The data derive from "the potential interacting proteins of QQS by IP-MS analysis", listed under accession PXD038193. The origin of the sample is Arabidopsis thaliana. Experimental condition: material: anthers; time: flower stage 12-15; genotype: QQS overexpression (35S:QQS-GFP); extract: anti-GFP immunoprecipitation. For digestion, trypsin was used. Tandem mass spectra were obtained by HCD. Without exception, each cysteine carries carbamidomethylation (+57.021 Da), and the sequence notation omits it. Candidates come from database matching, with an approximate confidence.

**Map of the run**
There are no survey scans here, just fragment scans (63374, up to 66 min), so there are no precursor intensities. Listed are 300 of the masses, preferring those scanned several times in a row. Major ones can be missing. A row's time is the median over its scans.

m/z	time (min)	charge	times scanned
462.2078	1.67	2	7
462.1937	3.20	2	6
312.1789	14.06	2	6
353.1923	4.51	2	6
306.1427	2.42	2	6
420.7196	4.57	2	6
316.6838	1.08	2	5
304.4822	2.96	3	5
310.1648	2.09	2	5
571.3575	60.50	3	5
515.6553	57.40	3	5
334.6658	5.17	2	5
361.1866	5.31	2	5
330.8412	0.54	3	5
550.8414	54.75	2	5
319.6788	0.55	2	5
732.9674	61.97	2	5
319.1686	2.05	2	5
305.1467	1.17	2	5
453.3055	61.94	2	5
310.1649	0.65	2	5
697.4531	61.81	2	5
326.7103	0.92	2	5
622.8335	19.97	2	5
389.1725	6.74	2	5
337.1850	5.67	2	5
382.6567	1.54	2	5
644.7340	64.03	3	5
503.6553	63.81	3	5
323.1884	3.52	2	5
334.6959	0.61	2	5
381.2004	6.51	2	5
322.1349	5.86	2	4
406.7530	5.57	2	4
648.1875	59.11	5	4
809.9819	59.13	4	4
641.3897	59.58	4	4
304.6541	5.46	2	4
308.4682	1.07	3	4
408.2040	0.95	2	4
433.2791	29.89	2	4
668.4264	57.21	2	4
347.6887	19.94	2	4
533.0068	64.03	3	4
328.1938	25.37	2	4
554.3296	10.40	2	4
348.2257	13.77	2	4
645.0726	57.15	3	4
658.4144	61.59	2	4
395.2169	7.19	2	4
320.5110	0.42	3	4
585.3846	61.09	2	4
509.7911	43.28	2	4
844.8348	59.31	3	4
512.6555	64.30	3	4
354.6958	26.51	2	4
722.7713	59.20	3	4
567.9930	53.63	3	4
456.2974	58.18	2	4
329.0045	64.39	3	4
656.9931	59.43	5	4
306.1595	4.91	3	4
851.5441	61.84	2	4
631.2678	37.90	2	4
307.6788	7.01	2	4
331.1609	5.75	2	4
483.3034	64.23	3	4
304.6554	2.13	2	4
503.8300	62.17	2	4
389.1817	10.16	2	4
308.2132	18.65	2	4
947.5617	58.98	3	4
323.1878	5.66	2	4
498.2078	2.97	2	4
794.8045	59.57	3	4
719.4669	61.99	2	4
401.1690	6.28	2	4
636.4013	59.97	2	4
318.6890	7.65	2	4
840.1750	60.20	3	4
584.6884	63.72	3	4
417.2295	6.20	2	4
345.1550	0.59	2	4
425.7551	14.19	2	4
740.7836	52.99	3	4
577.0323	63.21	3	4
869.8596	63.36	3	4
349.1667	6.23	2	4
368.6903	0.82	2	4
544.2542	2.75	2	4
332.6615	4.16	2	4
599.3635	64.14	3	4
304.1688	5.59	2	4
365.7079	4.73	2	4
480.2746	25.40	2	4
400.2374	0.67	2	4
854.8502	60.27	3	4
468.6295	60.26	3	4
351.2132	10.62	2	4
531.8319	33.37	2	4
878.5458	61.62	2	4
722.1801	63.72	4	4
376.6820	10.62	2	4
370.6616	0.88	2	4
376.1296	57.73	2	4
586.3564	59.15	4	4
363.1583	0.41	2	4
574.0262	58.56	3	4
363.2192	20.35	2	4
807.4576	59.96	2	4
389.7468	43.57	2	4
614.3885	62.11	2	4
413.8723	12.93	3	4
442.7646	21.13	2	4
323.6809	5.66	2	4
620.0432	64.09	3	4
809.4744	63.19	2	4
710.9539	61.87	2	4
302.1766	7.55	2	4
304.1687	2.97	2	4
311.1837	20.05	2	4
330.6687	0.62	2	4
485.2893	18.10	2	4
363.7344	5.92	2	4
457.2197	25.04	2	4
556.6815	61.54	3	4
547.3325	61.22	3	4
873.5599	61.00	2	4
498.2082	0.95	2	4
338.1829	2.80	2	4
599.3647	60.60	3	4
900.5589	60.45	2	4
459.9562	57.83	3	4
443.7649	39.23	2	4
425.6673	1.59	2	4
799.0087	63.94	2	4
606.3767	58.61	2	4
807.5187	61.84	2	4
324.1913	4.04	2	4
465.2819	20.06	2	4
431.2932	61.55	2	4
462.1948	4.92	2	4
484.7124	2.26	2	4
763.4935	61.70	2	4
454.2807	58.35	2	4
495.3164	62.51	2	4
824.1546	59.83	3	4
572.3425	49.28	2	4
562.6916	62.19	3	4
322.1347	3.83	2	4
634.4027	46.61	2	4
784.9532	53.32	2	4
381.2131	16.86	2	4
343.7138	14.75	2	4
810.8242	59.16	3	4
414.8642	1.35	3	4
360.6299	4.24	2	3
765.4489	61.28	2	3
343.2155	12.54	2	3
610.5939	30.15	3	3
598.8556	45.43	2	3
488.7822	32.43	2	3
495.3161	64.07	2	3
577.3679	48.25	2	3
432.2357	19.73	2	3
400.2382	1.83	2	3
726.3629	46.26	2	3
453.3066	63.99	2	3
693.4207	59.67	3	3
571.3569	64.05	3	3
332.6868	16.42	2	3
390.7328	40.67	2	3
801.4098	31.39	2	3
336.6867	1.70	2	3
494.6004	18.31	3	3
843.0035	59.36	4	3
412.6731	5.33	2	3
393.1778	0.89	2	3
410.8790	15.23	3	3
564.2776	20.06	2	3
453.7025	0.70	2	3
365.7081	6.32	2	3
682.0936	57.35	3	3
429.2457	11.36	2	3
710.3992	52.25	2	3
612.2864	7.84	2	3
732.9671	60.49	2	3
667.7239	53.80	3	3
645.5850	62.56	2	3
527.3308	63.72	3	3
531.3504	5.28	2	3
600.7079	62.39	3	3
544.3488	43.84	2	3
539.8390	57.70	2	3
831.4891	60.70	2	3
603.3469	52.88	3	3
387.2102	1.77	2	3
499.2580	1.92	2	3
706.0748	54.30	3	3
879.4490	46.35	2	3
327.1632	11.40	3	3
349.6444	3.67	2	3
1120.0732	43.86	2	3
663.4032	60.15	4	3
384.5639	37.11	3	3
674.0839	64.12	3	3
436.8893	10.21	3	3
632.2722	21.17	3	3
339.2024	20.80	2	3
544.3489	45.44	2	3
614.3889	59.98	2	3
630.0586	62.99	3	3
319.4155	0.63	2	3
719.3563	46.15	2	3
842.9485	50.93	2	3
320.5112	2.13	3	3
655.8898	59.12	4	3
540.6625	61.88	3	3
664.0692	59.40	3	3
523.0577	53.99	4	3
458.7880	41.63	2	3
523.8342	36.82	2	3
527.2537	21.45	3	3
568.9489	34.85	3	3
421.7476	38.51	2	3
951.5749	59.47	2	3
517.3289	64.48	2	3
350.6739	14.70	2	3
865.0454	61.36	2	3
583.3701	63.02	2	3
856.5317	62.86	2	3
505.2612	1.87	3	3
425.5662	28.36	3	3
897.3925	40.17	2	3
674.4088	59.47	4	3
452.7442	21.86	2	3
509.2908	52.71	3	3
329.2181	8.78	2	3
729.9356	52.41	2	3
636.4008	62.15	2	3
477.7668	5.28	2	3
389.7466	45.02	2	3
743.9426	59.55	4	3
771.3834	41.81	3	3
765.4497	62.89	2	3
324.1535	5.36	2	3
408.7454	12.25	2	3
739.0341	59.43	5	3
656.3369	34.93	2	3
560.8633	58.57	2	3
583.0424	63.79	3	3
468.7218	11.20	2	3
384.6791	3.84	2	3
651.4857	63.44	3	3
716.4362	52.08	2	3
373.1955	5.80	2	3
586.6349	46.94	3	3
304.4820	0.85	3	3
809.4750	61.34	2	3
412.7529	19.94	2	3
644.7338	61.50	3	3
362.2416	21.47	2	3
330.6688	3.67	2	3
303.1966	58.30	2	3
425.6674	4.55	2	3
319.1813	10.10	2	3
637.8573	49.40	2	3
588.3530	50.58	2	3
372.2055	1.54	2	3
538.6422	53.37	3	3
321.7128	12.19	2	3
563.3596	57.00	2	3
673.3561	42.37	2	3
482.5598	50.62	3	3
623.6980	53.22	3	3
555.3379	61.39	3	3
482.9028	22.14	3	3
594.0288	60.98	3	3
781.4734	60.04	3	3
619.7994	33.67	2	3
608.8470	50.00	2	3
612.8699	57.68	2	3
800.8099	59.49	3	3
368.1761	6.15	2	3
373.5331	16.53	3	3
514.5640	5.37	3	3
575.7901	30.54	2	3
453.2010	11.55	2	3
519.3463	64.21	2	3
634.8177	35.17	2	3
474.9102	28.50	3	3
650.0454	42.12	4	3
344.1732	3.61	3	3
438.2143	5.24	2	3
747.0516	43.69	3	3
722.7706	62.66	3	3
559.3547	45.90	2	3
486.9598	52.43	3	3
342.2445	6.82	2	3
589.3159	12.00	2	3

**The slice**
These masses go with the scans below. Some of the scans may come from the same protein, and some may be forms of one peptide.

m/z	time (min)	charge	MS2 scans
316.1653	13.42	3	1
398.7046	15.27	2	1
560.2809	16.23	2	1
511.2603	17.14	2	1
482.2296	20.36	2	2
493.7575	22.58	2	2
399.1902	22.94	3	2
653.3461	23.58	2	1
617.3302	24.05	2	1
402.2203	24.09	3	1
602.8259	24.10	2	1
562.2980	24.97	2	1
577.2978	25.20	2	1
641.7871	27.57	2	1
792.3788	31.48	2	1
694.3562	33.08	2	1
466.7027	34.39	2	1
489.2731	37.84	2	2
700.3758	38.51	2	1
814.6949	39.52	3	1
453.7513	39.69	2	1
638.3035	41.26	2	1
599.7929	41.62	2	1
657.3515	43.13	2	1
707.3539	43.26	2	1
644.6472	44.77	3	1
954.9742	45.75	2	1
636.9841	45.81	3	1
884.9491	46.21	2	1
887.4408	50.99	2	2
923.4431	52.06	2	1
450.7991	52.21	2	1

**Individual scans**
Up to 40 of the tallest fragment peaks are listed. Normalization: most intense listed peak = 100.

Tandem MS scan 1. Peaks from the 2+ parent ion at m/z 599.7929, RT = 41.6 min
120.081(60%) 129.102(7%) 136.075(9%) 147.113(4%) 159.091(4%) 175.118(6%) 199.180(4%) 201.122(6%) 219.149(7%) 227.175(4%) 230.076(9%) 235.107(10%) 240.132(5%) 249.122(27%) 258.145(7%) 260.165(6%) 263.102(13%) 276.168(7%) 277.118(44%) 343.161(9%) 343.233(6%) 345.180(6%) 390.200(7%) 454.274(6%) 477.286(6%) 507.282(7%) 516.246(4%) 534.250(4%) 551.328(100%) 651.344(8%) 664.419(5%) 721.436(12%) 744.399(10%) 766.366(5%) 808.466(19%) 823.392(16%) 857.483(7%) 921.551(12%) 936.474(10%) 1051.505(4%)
Peaks accounted for: 120.081 -> imm(F); 136.075 -> imm(Y); 175.118 -> y1; 235.107 -> a2; 263.102 -> b2; 651.344 -> y5; 766.366 -> y6; 823.392 -> y7; 936.474 -> y8; 1051.505 -> y9
Assignment: FDLGDAEYLR, probability 0.99
Source protein: 1,4-alpha-glucan-branching enzyme 2-1, chloroplastic/amyloplastic (SBE2.1, O23647)

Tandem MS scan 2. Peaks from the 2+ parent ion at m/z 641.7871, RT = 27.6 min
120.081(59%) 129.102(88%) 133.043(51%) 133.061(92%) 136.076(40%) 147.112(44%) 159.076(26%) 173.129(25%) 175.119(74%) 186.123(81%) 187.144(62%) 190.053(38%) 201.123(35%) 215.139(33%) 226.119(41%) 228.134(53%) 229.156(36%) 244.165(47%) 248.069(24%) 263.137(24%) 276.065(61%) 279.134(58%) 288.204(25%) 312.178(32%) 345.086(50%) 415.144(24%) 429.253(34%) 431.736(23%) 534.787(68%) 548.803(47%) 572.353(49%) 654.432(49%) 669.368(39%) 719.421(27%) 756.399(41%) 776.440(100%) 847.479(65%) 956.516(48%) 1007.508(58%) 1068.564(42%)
Peaks accounted for: 120.081 -> imm(F); 133.043 -> imm(C(cam)); 175.119 -> y1; 248.069 -> a2; 276.065 -> b2; 288.204 -> y2; 572.353 -> y5; 719.421 -> y6; 776.440 -> y7; 847.479 -> y8; 1007.508 -> y9
Assignment: DCCAGFGQVIR, probability 0.99
Source protein: Non-specific lipid transfer protein GPI-anchored 6 (LTPG6, F4I082)

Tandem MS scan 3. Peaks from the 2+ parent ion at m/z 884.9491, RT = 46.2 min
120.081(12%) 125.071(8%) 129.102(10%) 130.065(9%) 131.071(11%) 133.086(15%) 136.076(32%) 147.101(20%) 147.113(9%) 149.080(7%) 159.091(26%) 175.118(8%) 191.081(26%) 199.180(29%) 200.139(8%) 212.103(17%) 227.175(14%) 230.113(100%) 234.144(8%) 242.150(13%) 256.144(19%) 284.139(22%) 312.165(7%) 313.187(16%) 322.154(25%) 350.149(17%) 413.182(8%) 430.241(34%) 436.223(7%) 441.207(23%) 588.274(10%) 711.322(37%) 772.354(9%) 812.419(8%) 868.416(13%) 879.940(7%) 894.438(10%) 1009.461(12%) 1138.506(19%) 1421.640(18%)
Peaks accounted for: 120.081 -> imm(F); 212.103 -> y2-H2O; 230.113 -> y2; 242.150 -> b2; 313.187 -> b3; 441.207 -> y4; 588.274 -> y5; 812.419 -> b7
Assignment: IQAIQEELQQFPNPN, probability 0.90
Source protein: ATP synthase protein MI25 (ATP4, Q04613)

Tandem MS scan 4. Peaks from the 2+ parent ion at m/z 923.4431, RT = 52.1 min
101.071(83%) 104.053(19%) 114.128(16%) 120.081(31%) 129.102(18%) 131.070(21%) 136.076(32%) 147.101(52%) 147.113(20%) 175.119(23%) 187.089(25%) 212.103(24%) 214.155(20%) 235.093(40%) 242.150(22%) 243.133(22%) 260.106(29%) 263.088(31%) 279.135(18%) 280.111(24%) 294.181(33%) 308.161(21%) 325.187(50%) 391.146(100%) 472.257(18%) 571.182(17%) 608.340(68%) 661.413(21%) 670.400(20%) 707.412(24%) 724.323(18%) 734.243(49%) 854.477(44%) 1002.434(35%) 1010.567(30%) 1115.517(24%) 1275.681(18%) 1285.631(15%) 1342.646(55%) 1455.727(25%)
Peaks accounted for: 101.071 -> imm(Q); 104.053 -> imm(M); 120.081 -> imm(F); 129.102 -> y1-H2O; 147.113 -> y1; 214.155 -> internal QL-CO; 235.093 -> a2; 242.150 -> internal QL; 260.106 -> internal MQ; 263.088 -> b2; 294.181 -> y2; 391.146 -> b3; 608.340 -> y6; 707.412 -> y7; 854.477 -> y8; 1010.567 -> y10; 1285.631 -> y12; 1342.646 -> y13; 1455.727 -> y14
Assignment: MMQLGCDGVFVGSGIFK, probability 0.99
Source protein: Pyridoxal 5'-phosphate synthase subunit PDX1.3 (PDX13, Q8L940)

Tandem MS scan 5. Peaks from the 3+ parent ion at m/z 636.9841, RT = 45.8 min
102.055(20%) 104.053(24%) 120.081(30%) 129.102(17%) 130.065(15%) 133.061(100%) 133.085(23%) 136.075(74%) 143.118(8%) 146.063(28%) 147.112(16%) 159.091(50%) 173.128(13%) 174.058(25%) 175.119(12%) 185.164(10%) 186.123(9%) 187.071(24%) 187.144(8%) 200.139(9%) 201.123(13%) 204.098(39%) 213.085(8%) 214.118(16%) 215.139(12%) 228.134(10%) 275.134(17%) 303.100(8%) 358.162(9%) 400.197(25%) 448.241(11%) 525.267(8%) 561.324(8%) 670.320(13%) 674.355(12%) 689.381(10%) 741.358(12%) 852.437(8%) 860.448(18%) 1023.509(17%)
Peaks accounted for: 102.055 -> imm(E); 104.053 -> imm(M); 129.102 -> y1-H2O; 136.075 -> imm(Y); 146.063 -> a1; 147.112 -> y1; 174.058 -> b1; 200.139 -> y2-H2O; 201.123 -> y2-NH3; 303.100 -> b2; 448.241 -> y4; 561.324 -> y5; 689.381 -> y7; 860.448 -> y9; 1023.509 -> y10
Assignment: (+42.01)-MEGTGVVAVYGNGAITEAK, probability 0.90
Source protein: Pyridoxal 5'-phosphate synthase subunit PDX1.3 (PDX13, Q8L940)

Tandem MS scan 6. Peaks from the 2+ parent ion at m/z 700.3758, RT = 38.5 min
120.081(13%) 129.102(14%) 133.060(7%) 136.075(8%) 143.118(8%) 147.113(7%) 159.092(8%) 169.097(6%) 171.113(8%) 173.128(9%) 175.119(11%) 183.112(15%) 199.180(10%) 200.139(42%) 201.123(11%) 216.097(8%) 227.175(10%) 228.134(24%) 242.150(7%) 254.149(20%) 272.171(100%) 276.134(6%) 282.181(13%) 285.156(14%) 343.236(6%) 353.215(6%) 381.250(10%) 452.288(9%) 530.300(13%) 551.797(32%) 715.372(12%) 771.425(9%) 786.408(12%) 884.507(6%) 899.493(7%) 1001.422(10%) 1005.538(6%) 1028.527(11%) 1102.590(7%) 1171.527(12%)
Peaks accounted for: 120.081 -> imm(F); 175.119 -> y1; 216.097 -> b2; 771.425 -> y7; 884.507 -> y8
Assignment: TNASAALAAGIFHR, probability 0.90
Source protein: Imidazole glycerol phosphate synthase hisHF, chloroplastic (HISN4, Q9SZ30)

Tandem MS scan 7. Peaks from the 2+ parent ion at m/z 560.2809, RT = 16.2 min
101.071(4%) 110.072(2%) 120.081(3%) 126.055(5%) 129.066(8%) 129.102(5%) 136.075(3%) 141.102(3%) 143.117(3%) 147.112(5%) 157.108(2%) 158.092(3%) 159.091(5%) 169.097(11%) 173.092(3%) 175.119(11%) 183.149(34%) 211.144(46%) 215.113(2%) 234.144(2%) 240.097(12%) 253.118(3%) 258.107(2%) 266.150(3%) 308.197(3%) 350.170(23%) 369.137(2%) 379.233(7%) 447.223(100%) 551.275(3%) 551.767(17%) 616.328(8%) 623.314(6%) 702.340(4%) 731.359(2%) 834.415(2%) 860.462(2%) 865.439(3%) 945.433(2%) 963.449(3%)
Peaks accounted for: 157.108 -> y1-H2O; 158.092 -> y1-NH3; 159.091 -> imm(W); 175.119 -> y1; 215.113 -> y2-NH3; 551.275 -> precursor-H2O^2; 551.767 -> precursor-NH3^2; 702.340 -> b6; 834.415 -> y7; 945.433 -> b8; 963.449 -> y8
Assignment: RESESLWGR, probability 0.90
Source protein: Photosystem II protein D1 (psbA, P83755)

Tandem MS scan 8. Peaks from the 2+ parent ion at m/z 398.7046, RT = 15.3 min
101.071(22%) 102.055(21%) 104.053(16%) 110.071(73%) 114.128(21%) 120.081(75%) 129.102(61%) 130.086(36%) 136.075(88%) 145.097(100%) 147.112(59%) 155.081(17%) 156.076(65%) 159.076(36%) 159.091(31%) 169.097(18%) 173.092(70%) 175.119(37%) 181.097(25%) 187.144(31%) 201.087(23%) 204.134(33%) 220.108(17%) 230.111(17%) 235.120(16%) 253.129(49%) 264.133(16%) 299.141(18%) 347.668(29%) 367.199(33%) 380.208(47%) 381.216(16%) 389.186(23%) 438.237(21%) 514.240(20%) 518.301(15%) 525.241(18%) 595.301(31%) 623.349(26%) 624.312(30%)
Peaks accounted for: 129.102 -> y1-H2O; 130.086 -> y1-NH3; 136.075 -> imm(Y); 145.097 -> a2; 147.112 -> y1; 155.081 -> b2-H2O; 159.091 -> imm(W); 173.092 -> b2; 204.134 -> y2; 367.199 -> y3; 438.237 -> y4; 624.312 -> y5
Assignment: TAWAYGK, probability 0.99
Source protein: Methionine S-methyltransferase (MMT1, Q9LTB2)

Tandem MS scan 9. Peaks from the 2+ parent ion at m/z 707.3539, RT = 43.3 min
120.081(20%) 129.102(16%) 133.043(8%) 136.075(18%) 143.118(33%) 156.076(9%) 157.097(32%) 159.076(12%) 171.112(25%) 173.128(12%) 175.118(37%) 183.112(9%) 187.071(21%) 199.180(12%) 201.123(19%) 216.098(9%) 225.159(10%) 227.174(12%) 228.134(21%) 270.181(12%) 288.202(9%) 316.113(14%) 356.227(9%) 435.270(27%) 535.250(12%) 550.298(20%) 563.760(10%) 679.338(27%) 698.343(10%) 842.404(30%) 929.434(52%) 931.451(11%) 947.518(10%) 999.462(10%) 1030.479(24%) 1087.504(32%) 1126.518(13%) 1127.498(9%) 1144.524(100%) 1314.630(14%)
Peaks accounted for: 120.081 -> imm(F); 129.102 -> a2; 136.075 -> imm(Y); 143.118 -> internal GL-CO; 157.097 -> b2; 159.076 -> internal GT; 171.112 -> internal GL; 175.118 -> y1; 216.098 -> internal GGT; 228.134 -> internal GLG; 270.181 -> b3; 288.202 -> y2; 435.270 -> y3; 535.250 -> y9-H2O^2; 550.298 -> y4; 563.760 -> y10-H2O^2; 679.338 -> y5; 698.343 -> precursor-H2O^2; 842.404 -> y6; 929.434 -> y7; 1030.479 -> y8; 1087.504 -> y9; 1127.498 -> y10-NH3; 1144.524 -> y10; 1314.630 -> y12
Assignment: VGLGGTSYEDFIR, probability 0.99
Source protein: hypothetical protein (AT9943_LOCUS18455, A0A7G2FCP9)

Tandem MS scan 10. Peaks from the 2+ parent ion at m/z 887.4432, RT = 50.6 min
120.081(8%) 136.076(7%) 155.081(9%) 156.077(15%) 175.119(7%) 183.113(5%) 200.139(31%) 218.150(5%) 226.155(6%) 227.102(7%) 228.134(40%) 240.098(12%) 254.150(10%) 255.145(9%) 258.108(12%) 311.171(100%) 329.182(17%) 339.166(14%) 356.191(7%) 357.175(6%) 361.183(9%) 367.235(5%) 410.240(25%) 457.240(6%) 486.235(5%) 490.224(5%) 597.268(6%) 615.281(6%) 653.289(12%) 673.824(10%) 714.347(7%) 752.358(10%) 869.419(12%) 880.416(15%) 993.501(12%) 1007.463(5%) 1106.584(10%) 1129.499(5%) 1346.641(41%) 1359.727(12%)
Peaks accounted for: 200.139 -> a2; 218.150 -> y2; 227.102 -> internal PE; 228.134 -> b2; 311.171 -> b3-H2O; 329.182 -> b3; 410.240 -> b4-H2O; 673.824 -> y11^2; 714.347 -> y12-H2O^2; 1007.463 -> y8; 1106.584 -> b10-H2O; 1346.641 -> y11
Assignment: NLTVPELTQQMWDAK, probability 0.90
Source protein: Tubulin beta-7 chain (TUBB7, P29515)
Likely co-fragmented peptide: EQVFSTYSDNQPGVLIQVYEGER/3 at m/z 886.76, with 175.119 -> y1; 258.108 -> b2; 357.175 -> b3; 361.183 -> y3; 490.224 -> y4; 653.289 -> y5; 752.358 -> y6; 880.416 -> y7; 993.501 -> y8; 1359.727 -> y12

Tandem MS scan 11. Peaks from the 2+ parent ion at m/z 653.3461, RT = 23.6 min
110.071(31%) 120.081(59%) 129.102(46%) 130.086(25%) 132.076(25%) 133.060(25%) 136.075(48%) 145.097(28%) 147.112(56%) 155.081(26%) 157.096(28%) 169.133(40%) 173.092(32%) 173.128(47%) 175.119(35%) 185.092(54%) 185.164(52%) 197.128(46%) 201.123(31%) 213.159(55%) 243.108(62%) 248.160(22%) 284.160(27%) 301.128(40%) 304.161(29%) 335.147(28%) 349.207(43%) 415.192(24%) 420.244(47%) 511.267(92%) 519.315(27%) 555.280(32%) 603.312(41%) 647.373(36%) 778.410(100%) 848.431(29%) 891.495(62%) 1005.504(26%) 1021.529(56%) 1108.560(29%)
Peaks accounted for: 129.102 -> y1-H2O; 130.086 -> y1-NH3; 145.097 -> a2; 147.112 -> y1; 155.081 -> b2-H2O; 173.092 -> b2; 248.160 -> y2; 349.207 -> y3; 415.192 -> b4; 420.244 -> y4; 519.315 -> y5; 647.373 -> y6; 778.410 -> y7; 891.495 -> y8
Assignment: ATNQLMQVATTK, probability 0.99
Source protein: hypothetical protein (AT9943_LOCUS18455, A0A7G2FCP9)

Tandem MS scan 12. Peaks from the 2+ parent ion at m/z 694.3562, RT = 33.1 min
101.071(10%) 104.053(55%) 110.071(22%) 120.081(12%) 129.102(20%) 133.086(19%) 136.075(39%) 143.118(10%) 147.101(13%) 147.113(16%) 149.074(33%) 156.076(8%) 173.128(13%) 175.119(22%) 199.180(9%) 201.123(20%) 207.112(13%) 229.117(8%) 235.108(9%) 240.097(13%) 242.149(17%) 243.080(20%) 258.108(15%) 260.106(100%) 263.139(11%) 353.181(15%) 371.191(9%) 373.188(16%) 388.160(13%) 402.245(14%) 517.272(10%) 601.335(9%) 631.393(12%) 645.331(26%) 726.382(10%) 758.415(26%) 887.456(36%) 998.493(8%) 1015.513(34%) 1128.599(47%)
Peaks accounted for: 101.071 -> imm(Q); 104.053 -> imm(M); 175.119 -> y1; 240.097 -> internal QE-H2O; 242.149 -> internal QL; 243.080 -> b2-NH3; 258.108 -> internal QE; 260.106 -> b2; 353.181 -> internal LQE-H2O; 371.191 -> internal LQE; 373.188 -> b3; 402.245 -> y3; 517.272 -> y4; 645.331 -> y5; 758.415 -> y6; 887.456 -> y7; 998.493 -> y8-NH3; 1015.513 -> y8; 1128.599 -> y9
Assignment: MQLQEIQDNIR, probability 0.99
Source protein: hypothetical protein (AT9943_LOCUS18455, A0A7G2FCP9) (or a close relative)

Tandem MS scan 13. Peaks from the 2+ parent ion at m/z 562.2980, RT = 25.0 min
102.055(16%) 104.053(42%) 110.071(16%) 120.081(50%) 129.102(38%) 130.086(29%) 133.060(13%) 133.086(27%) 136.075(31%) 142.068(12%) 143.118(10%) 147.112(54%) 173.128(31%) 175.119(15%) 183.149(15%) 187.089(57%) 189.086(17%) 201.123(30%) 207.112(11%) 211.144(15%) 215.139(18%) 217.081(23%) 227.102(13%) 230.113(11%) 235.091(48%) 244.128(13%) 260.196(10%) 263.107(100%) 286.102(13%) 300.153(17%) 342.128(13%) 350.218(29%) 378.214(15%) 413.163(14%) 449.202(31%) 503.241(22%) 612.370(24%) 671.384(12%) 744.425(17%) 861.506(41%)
Peaks accounted for: 104.053 -> imm(M); 129.102 -> y1-H2O; 130.086 -> y1-NH3; 147.112 -> y1; 235.091 -> a2; 260.196 -> y2; 861.506 -> y8
Assignment: MMSTTIQAIK, probability 0.90
Source protein: Fructokinase-like 2, chloroplastic (FLN2, F4I0K2)

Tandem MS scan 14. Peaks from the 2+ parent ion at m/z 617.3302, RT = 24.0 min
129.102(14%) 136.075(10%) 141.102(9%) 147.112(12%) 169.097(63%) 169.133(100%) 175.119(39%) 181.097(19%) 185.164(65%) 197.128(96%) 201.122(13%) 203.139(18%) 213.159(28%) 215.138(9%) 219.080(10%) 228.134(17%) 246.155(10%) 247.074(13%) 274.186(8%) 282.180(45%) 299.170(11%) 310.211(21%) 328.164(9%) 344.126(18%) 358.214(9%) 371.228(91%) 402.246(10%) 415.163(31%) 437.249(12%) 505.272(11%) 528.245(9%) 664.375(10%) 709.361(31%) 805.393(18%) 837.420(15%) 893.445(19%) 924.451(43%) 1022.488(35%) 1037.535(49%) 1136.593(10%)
Peaks accounted for: 169.133 -> a2; 175.119 -> y1; 197.128 -> b2; 310.211 -> b3; 505.272 -> y5; 709.361 -> y7; 837.420 -> y8; 924.451 -> y9; 1037.535 -> y10; 1136.593 -> y11
Assignment: PVLSQGFGATTR, probability 0.99
Source protein: Endochitinase At2g43610 (At2g43610, O22842)

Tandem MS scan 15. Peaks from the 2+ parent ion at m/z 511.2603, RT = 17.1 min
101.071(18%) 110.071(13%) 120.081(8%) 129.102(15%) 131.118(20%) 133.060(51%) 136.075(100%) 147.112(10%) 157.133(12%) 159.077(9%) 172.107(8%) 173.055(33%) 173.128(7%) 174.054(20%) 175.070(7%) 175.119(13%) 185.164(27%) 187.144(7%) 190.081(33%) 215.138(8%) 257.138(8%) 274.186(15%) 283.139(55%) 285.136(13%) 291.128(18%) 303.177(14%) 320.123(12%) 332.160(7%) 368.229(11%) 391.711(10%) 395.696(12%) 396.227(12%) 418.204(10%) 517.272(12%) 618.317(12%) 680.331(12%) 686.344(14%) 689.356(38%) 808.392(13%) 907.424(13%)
Peaks accounted for: 101.071 -> imm(Q); 129.102 -> y1-H2O; 147.112 -> y1; 173.128 -> a2
Assignment: VTQMWQTK, probability 0.60
Source protein: Methionine S-methyltransferase (MMT1, Q9LTB2), if the peptide is right

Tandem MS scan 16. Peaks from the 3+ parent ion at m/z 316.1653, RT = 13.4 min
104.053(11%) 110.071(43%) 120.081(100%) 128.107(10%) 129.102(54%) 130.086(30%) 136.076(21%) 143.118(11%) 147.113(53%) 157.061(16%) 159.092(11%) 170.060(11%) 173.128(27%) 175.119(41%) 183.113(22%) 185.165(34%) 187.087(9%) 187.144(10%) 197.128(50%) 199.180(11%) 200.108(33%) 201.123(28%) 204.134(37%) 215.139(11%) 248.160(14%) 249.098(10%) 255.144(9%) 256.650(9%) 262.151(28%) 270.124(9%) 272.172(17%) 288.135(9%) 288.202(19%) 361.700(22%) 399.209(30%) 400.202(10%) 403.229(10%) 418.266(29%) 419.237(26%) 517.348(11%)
Peaks accounted for: 104.053 -> imm(M); 110.071 -> imm(H); 120.081 -> imm(F); 129.102 -> y1-H2O; 130.086 -> y1-NH3; 147.113 -> y1; 204.134 -> y2; 400.202 -> y7^2
Assignment: FEHMVVGK, probability 0.90
Source protein: H/ACA ribonucleoprotein complex non-core subunit NAF1 (AT9943_LOCUS229, A0A7G2DTZ7)

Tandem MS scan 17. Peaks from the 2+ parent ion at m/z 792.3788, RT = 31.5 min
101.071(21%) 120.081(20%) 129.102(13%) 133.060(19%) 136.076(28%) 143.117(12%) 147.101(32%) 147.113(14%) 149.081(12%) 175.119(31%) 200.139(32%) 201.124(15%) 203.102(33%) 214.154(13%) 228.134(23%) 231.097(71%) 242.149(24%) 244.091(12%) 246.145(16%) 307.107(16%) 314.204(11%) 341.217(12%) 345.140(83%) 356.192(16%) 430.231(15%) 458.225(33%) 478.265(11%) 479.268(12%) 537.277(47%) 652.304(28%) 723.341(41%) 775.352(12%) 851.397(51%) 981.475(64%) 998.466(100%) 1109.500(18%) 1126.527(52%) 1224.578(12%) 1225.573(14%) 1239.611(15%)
Peaks accounted for: 101.071 -> imm(Q); 120.081 -> imm(F); 175.119 -> y1; 200.139 -> internal NL-CO; 203.102 -> a2; 214.154 -> internal LQ-CO; 228.134 -> internal NL; 231.097 -> b2; 242.149 -> internal LQ; 244.091 -> internal EN; 345.140 -> b3; 356.192 -> internal NLQ; 430.231 -> a4; 458.225 -> b4; 537.277 -> y4; 652.304 -> y5; 723.341 -> y6; 851.397 -> y7; 998.466 -> y8; 1109.500 -> y9-NH3; 1126.527 -> y9; 1239.611 -> y10
Assignment: TENLQFQADSFQR, probability 0.99
Source protein: Vesicle-associated membrane protein 727 (VAMP727, Q9M376)

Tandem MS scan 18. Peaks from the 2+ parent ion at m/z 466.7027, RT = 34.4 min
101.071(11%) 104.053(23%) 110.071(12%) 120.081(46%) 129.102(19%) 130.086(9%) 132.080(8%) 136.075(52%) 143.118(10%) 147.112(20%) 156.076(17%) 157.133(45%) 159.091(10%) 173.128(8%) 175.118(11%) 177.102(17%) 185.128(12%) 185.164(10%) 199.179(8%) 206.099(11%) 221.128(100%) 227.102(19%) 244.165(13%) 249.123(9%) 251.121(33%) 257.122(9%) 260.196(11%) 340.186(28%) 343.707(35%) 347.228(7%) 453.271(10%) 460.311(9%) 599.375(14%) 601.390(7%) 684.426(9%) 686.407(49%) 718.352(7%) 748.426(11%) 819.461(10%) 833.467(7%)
Peaks accounted for: none made
Assignment: none found

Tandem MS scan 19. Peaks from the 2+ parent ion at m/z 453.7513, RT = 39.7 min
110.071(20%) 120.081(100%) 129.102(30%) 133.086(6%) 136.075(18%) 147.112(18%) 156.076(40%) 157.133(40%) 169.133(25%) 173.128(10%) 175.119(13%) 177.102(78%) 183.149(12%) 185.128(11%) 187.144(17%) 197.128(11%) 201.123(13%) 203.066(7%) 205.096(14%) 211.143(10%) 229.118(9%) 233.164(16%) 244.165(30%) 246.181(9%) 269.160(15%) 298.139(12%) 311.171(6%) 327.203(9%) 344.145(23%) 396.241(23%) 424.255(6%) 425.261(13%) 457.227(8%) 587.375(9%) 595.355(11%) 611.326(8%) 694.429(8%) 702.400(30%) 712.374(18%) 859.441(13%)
Peaks accounted for: 120.081 -> imm(F); 129.102 -> y1-H2O; 147.112 -> y1; 177.102 -> a2; 205.096 -> b2; 246.181 -> y2; 344.145 -> internal DID; 457.227 -> internal DIDL; 587.375 -> y5; 702.400 -> y6
Assignment: GFDIDLVK, probability 0.98
Source protein: Imidazole glycerol phosphate synthase hisHF, chloroplastic (HISN4, Q9SZ30)
Likely co-fragmented peptide: ALDSLFTADHIR/3 at m/z 453.57, with 175.119 -> y1; 185.128 -> b2; 425.261 -> y3; 611.326 -> y5; 712.374 -> y6; 859.441 -> y7

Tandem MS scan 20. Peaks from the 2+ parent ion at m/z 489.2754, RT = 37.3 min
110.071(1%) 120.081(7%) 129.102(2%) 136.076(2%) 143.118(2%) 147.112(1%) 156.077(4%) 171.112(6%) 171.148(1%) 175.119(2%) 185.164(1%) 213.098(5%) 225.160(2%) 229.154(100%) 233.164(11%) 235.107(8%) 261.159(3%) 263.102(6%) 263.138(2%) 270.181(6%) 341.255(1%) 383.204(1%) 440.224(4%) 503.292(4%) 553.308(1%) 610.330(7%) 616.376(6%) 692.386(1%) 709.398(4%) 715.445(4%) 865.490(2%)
Peaks accounted for: 120.081 -> imm(F); 175.119 -> y1; 235.107 -> a2; 263.102 -> b2; 503.292 -> y4; 616.376 -> y5; 715.445 -> y6
Assignment: DFVLSIQR, probability 0.85
Source protein: 6-phosphogluconate dehydrogenase, decarboxylating 1, chloroplastic (PGD1, Q9SH69) (or a close relative)

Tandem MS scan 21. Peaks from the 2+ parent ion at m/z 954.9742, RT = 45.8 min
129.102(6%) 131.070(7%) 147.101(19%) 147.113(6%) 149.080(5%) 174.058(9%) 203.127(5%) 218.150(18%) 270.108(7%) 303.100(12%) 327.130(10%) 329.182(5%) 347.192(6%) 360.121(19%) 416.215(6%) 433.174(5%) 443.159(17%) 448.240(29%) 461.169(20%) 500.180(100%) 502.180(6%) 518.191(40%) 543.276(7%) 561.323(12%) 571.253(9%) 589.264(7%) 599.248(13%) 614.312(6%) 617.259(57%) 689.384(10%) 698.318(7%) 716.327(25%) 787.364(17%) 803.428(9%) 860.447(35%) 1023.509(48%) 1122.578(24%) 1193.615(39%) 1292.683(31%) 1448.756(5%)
The same neutral mass as scan 5, at another charge and at about the same time. The peaks in common include scan 5's b1, b2, y1, y4, y5, y7, y9 and y10.
Peaks accounted for: 129.102 -> y1-H2O; 147.113 -> y1; 174.058 -> b1; 218.150 -> y2; 303.100 -> b2; 329.182 -> y3-H2O; 347.192 -> y3; 360.121 -> b3; 433.174 -> a4; 443.159 -> b4-H2O; 448.240 -> y4; 461.169 -> b4; 500.180 -> b5-H2O; 518.191 -> b5; 561.323 -> y5; 589.264 -> a6; 599.248 -> b6-H2O; 617.259 -> b6; 689.384 -> y7; 698.318 -> b7-H2O; 716.327 -> b7; 787.364 -> b8; 803.428 -> y8; 860.447 -> y9; 1023.509 -> y10; 1122.578 -> y11; 1193.615 -> y12; 1292.683 -> y13
Assignment: (+42.01)-MEGTGVVAVYGNGAITEAK, probability 0.99
Source protein: Pyridoxal 5'-phosphate synthase subunit PDX1.3 (PDX13, Q8L940)

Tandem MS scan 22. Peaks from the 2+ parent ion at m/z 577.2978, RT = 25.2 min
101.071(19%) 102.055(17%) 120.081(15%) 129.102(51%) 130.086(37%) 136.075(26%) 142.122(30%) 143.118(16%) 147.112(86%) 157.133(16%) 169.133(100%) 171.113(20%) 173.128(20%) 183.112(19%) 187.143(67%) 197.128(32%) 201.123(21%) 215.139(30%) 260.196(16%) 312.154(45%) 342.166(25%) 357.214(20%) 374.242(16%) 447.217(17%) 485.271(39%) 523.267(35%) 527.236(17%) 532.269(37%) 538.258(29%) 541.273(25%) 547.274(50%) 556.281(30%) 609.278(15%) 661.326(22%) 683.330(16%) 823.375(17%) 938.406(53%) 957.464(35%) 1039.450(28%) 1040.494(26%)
Peaks accounted for: 101.071 -> imm(Q); 129.102 -> y1-H2O; 130.086 -> y1-NH3; 136.075 -> imm(Y); 147.112 -> y1; 169.133 -> a2; 197.128 -> b2; 312.154 -> b3; 957.464 -> y8
Assignment: PVDLAGQYYK, probability 0.35; else LSETSITTSSK, probability 0.10
Different peptides fit this precursor.
Source protein: Imidazole glycerol phosphate synthase hisHF, chloroplastic (HISN4, Q9SZ30), if the peptide is right

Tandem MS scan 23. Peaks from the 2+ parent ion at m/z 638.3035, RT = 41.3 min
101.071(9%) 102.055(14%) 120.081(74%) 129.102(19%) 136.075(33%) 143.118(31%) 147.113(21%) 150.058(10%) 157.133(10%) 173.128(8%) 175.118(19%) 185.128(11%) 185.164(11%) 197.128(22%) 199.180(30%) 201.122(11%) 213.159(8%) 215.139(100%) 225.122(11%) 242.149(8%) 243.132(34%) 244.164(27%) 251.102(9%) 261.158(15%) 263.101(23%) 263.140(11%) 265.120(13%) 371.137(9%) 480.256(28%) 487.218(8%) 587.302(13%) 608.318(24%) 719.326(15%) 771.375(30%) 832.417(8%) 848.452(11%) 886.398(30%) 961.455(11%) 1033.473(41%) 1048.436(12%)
Peaks accounted for: 101.071 -> imm(Q); 102.055 -> a1; 120.081 -> imm(F); 136.075 -> imm(Y); 175.118 -> y1; 215.139 -> a2; 225.122 -> b2-H2O; 243.132 -> b2; 261.158 -> internal IF; 263.101 -> internal FD; 480.256 -> y4; 487.218 -> b4-H2O; 608.318 -> y5; 771.375 -> y6; 886.398 -> y7; 1033.473 -> y8
Assignment: EIFDYQSAFR, probability 0.99
Source protein: Cyclin-dependent kinase F-1 (CDKF-1, O80345)

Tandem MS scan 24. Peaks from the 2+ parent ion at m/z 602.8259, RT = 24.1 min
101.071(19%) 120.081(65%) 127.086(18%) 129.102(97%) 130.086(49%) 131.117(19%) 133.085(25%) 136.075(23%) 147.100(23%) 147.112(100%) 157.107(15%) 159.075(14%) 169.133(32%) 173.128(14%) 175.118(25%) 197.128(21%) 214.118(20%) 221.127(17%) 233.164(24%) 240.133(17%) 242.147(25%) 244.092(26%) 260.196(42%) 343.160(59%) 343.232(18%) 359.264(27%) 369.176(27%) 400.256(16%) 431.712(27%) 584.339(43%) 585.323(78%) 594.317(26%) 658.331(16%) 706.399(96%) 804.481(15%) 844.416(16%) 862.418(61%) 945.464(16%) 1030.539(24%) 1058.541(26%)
Peaks accounted for: 101.071 -> imm(Q); 120.081 -> imm(F); 129.102 -> y1-H2O; 130.086 -> y1-NH3; 147.112 -> y1; 343.232 -> y3; 400.256 -> y4; 431.712 -> b7^2; 594.317 -> precursor-NH3^2; 658.331 -> b5; 844.416 -> b7-H2O; 862.418 -> b7; 1030.539 -> y9-H2O; 1058.541 -> b9
Assignment: RPFEQFGPVK, probability 0.75
Source protein: Serine/arginine-rich SC35-like splicing factor SCL30A (SCL30A, Q9LHP2), if the peptide is right

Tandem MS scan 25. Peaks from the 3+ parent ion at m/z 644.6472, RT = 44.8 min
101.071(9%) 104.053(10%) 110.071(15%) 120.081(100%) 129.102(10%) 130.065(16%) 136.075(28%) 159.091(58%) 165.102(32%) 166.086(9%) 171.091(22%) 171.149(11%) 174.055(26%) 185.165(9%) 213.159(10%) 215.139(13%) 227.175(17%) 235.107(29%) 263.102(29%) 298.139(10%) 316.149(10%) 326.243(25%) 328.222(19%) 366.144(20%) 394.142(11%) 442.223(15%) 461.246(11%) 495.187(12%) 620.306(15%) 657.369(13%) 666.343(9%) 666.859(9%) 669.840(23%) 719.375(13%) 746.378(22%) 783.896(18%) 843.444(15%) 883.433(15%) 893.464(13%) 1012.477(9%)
Peaks accounted for: 101.071 -> imm(Q); 110.071 -> imm(H); 120.081 -> imm(F); 159.091 -> imm(W); 366.144 -> b2; 442.223 -> y8^2; 461.246 -> y4; 495.187 -> b3; 620.306 -> y11^2; 669.840 -> y12^2; 719.375 -> y13^2; 746.378 -> y7; 783.896 -> y14^2; 883.433 -> y8; 1012.477 -> y9
Assignment: FW(+31.99)EVVNLEHGIDQTGR, probability 0.90
Source protein: Tubulin beta-7 chain (TUBB7, P29515)

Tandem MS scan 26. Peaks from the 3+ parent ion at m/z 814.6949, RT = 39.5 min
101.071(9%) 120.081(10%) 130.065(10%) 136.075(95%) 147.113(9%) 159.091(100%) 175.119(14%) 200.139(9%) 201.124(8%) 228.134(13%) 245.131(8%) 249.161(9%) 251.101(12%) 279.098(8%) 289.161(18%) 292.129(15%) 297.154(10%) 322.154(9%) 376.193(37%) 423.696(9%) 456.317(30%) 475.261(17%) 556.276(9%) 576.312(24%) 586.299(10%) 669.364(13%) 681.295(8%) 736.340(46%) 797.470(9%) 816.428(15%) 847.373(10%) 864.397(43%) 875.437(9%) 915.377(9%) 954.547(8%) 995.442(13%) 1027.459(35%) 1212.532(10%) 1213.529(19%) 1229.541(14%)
Peaks accounted for: 101.071 -> imm(Q); 136.075 -> imm(Y); 159.091 -> imm(W); 175.119 -> y1; 201.124 -> b2; 289.161 -> y3; 292.129 -> internal YQ; 297.154 -> b3-H2O; 376.193 -> y4; 423.696 -> y8-H2O^2; 475.261 -> y5; 576.312 -> y6; 736.340 -> y7; 847.373 -> y8-NH3; 864.397 -> y8; 995.442 -> b10; 1027.459 -> y9; 1213.529 -> y10; 1229.541 -> b12
Assignment: VTNPGPNGEEYAWYQCTVSGGR, probability 0.99
Source protein: Imidazole glycerol phosphate synthase hisHF, chloroplastic (HISN4, Q9SZ30)

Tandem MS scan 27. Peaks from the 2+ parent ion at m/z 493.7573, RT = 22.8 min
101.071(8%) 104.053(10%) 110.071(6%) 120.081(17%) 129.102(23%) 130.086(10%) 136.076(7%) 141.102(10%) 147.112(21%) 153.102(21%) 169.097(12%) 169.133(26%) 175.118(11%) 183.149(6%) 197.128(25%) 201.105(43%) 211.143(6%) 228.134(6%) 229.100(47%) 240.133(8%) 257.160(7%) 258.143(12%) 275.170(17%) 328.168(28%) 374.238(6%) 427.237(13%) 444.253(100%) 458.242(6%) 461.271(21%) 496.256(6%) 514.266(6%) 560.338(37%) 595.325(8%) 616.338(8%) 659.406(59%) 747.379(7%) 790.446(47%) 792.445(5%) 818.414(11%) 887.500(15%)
Peaks accounted for: 104.053 -> imm(M); 141.102 -> a2; 169.097 -> b2; 175.118 -> y1; 240.133 -> b3; 458.242 -> y8^2; 616.338 -> y5; 747.379 -> y6; 818.414 -> y7
Assignment: APAMDVLNR, probability 0.85
Source protein: Imidazole glycerol phosphate synthase hisHF, chloroplastic (HISN4, Q9SZ30)

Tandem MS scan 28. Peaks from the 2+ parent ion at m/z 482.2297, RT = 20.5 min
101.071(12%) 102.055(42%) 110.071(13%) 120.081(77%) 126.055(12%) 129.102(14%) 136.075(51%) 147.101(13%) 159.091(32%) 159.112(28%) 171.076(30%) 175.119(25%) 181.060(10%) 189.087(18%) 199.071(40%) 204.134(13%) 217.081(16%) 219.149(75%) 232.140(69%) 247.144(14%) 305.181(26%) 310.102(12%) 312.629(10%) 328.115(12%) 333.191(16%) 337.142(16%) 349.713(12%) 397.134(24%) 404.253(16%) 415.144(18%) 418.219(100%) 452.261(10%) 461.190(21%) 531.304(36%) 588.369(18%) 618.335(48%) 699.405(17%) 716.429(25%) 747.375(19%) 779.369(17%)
Peaks accounted for: 102.055 -> a1; 159.091 -> imm(W); 175.119 -> y1; 189.087 -> a2; 199.071 -> b2-H2O; 217.081 -> b2; 232.140 -> y2; 328.115 -> b3-H2O; 415.144 -> b4-H2O; 418.219 -> y3; 531.304 -> y4; 618.335 -> y5; 747.375 -> y6
Assignment: ESESLWGR, probability 0.99
Source protein: Photosystem II protein D1 (psbA, P83755)

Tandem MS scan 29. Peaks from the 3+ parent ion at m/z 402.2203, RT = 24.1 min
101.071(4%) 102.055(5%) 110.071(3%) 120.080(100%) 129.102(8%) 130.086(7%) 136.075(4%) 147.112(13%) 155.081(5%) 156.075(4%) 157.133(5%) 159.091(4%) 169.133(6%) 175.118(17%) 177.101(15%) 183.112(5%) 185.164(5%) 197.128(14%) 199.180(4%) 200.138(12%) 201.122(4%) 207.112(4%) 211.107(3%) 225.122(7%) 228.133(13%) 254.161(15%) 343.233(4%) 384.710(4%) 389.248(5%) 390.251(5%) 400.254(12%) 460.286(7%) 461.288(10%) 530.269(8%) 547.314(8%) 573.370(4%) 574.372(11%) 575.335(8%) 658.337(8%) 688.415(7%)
Peaks accounted for: 101.071 -> imm(Q); 102.055 -> imm(E); 120.080 -> imm(F); 129.102 -> y1-H2O; 130.086 -> y1-NH3; 147.112 -> y1; 155.081 -> internal GP; 169.133 -> internal PV-CO; 197.128 -> internal PV; 254.161 -> b2; 343.233 -> y3; 400.254 -> y4; 530.269 -> b4; 658.337 -> b5
Assignment: RPFEQFGPVK, probability 0.99
Source protein: Serine/arginine-rich SC35-like splicing factor SCL30A (SCL30A, Q9LHP2)

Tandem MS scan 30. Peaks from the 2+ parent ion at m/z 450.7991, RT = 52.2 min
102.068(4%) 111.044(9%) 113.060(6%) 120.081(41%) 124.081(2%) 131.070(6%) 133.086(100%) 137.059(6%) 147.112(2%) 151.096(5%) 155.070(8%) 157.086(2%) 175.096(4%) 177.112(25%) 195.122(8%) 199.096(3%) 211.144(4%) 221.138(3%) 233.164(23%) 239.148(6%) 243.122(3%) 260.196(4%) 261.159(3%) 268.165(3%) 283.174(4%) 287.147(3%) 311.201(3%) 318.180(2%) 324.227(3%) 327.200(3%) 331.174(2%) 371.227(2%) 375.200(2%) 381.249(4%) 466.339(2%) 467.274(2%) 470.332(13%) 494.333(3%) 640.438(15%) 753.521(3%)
Peaks accounted for: 120.081 -> imm(F); 147.112 -> y1; 233.164 -> a2; 260.196 -> y2; 261.159 -> b2; 268.165 -> internal GLP; 318.180 -> b3; 324.227 -> internal LPL; 381.249 -> internal LGLP; 470.332 -> y4; 640.438 -> y6; 753.521 -> y7
Assignment: FLGLPLLK, probability 0.99
Source protein: Endochitinase At2g43610 (At2g43610, O22842)

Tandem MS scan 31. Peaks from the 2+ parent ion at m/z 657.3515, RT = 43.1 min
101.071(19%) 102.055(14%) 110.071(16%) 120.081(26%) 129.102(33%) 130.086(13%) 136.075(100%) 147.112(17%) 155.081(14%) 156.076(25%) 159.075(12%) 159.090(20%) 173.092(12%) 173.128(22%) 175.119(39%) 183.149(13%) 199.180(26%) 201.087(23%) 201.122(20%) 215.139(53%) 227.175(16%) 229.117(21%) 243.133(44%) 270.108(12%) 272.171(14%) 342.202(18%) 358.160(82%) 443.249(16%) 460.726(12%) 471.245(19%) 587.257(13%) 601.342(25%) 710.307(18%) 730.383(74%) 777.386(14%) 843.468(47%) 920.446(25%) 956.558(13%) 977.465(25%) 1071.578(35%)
Peaks accounted for: 101.071 -> imm(Q); 102.055 -> imm(E); 175.119 -> y1; 199.180 -> internal LI-CO; 201.122 -> internal DL-CO; 215.139 -> a2; 227.175 -> internal LI; 229.117 -> internal DL; 243.133 -> b2; 342.202 -> internal DLI; 358.160 -> b3; 443.249 -> a4; 471.245 -> b4; 601.342 -> y5; 730.383 -> y6; 843.468 -> y7; 956.558 -> y8; 1071.578 -> y9
Assignment: LEDLIEQLNAR, probability 0.90
Source protein: La protein 1 (LA1, Q93ZV7)

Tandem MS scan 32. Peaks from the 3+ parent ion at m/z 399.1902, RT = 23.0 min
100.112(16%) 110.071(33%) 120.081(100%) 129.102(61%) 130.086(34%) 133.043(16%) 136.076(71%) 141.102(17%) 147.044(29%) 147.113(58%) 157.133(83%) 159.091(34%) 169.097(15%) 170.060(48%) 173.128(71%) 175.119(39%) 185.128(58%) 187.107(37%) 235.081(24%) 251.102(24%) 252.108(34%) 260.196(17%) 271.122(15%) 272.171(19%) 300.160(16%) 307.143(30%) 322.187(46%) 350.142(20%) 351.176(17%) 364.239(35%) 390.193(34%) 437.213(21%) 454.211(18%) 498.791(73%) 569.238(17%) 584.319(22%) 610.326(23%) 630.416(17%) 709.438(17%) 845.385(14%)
Peaks accounted for: 110.071 -> imm(H); 120.081 -> imm(F); 129.102 -> y1-H2O; 130.086 -> y1-NH3; 133.043 -> imm(C(cam)); 136.076 -> imm(Y); 147.113 -> y1; 307.143 -> y2; 351.176 -> b3; 454.211 -> y3; 569.238 -> y4; 845.385 -> y6
Assignment: VNHYLDFCK, probability 0.99
Source protein: Endochitinase At2g43610 (At2g43610, O22842)

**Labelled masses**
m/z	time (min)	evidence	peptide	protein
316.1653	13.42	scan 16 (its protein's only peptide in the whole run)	FEHMVVGK	H/ACA ribonucleoprotein complex non-core subunit NAF1 (A0A7G2DTZ7) (rests on one peptide)
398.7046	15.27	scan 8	TAWAYGK	MMT1
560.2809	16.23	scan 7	RESESLWGR	psbA
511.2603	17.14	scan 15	VTQMWQTK (uncertain)	MMT1, if the peptide is right
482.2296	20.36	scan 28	ESESLWGR	psbA
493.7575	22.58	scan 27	APAMDVLNR	HISN4
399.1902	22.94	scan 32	VNHYLDFCK	At2g43610
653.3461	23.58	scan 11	ATNQLMQVATTK	hypothetical protein (A0A7G2FCP9)
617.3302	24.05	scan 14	PVLSQGFGATTR	At2g43610
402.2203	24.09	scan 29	RPFEQFGPVK	SCL30A
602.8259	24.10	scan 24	RPFEQFGPVK (uncertain)	SCL30A, if the peptide is right
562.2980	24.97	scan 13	MMSTTIQAIK	FLN2
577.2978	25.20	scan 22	PVDLAGQYYK (only a guess)	HISN4, if the peptide is right
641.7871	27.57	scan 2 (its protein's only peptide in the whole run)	DCCAGFGQVIR	LTPG6 (rests on one peptide)
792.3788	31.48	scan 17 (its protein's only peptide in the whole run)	TENLQFQADSFQR	VAMP727 (rests on one peptide)
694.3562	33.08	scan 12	MQLQEIQDNIR	hypothetical protein (A0A7G2FCP9) (or a close relative)
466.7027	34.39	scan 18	unknown	-
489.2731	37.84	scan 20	DFVLSIQR	PGD1 (or a close relative)
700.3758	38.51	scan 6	TNASAALAAGIFHR	HISN4
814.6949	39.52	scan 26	VTNPGPNGEEYAWYQCTVSGGR	HISN4
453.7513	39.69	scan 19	GFDIDLVK	HISN4
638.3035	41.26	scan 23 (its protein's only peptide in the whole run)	EIFDYQSAFR	CDKF-1 (rests on one peptide)
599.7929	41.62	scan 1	FDLGDAEYLR	SBE2.1
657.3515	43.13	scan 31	LEDLIEQLNAR	LA1
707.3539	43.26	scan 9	VGLGGTSYEDFIR	hypothetical protein (A0A7G2FCP9)
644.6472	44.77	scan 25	FW(+31.99)EVVNLEHGIDQTGR	TUBB7
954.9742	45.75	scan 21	(+42.01)-MEGTGVVAVYGNGAITEAK	PDX13
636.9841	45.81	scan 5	(+42.01)-MEGTGVVAVYGNGAITEAK	PDX13
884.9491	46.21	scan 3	IQAIQEELQQFPNPN	ATP4
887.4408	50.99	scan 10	NLTVPELTQQMWDAK	TUBB7
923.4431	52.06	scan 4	MMQLGCDGVFVGSGIFK	PDX13
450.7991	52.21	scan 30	FLGLPLLK	At2g43610

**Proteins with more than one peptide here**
- Scans 4, 5 and 21: 2 peptides of Pyridoxal 5'-phosphate synthase subunit PDX1.3 (PDX13, Q8L940). These scans cover residues 1-19 and 240-256 of its 309 residues.
- Scans 6, 19, 26 and 27: 4 peptides of Imidazole glycerol phosphate synthase hisHF, chloroplastic (HISN4, Q9SZ30). These scans cover residues 112-120, 466-487, 522-529 and 558-571 of its 592 residues. Scan 22 may belong here too.
- Scans 7 and 28: 2 peptides of Photosystem II protein D1 (psbA, P83755). These scans cover residues 8-16 of its 353 residues.
- Scans 9, 11 and 12: 3 peptides of hypothetical protein (AT9943_LOCUS18455, A0A7G2FCP9). These scans cover residues 453-463, 549-561 and 637-648 of its 683 residues. 1 of the peptides could also come from a close relative.
- Scans 10 and 25: 2 peptides of Tubulin beta-7 chain (TUBB7, P29515). These scans cover residues 20-35 and 283-297 of its 449 residues.
- Scans 14, 30 and 32: 3 peptides of Endochitinase At2g43610 (At2g43610, O22842). These scans cover residues 198-205, 231-242 and 261-269 of its 281 residues.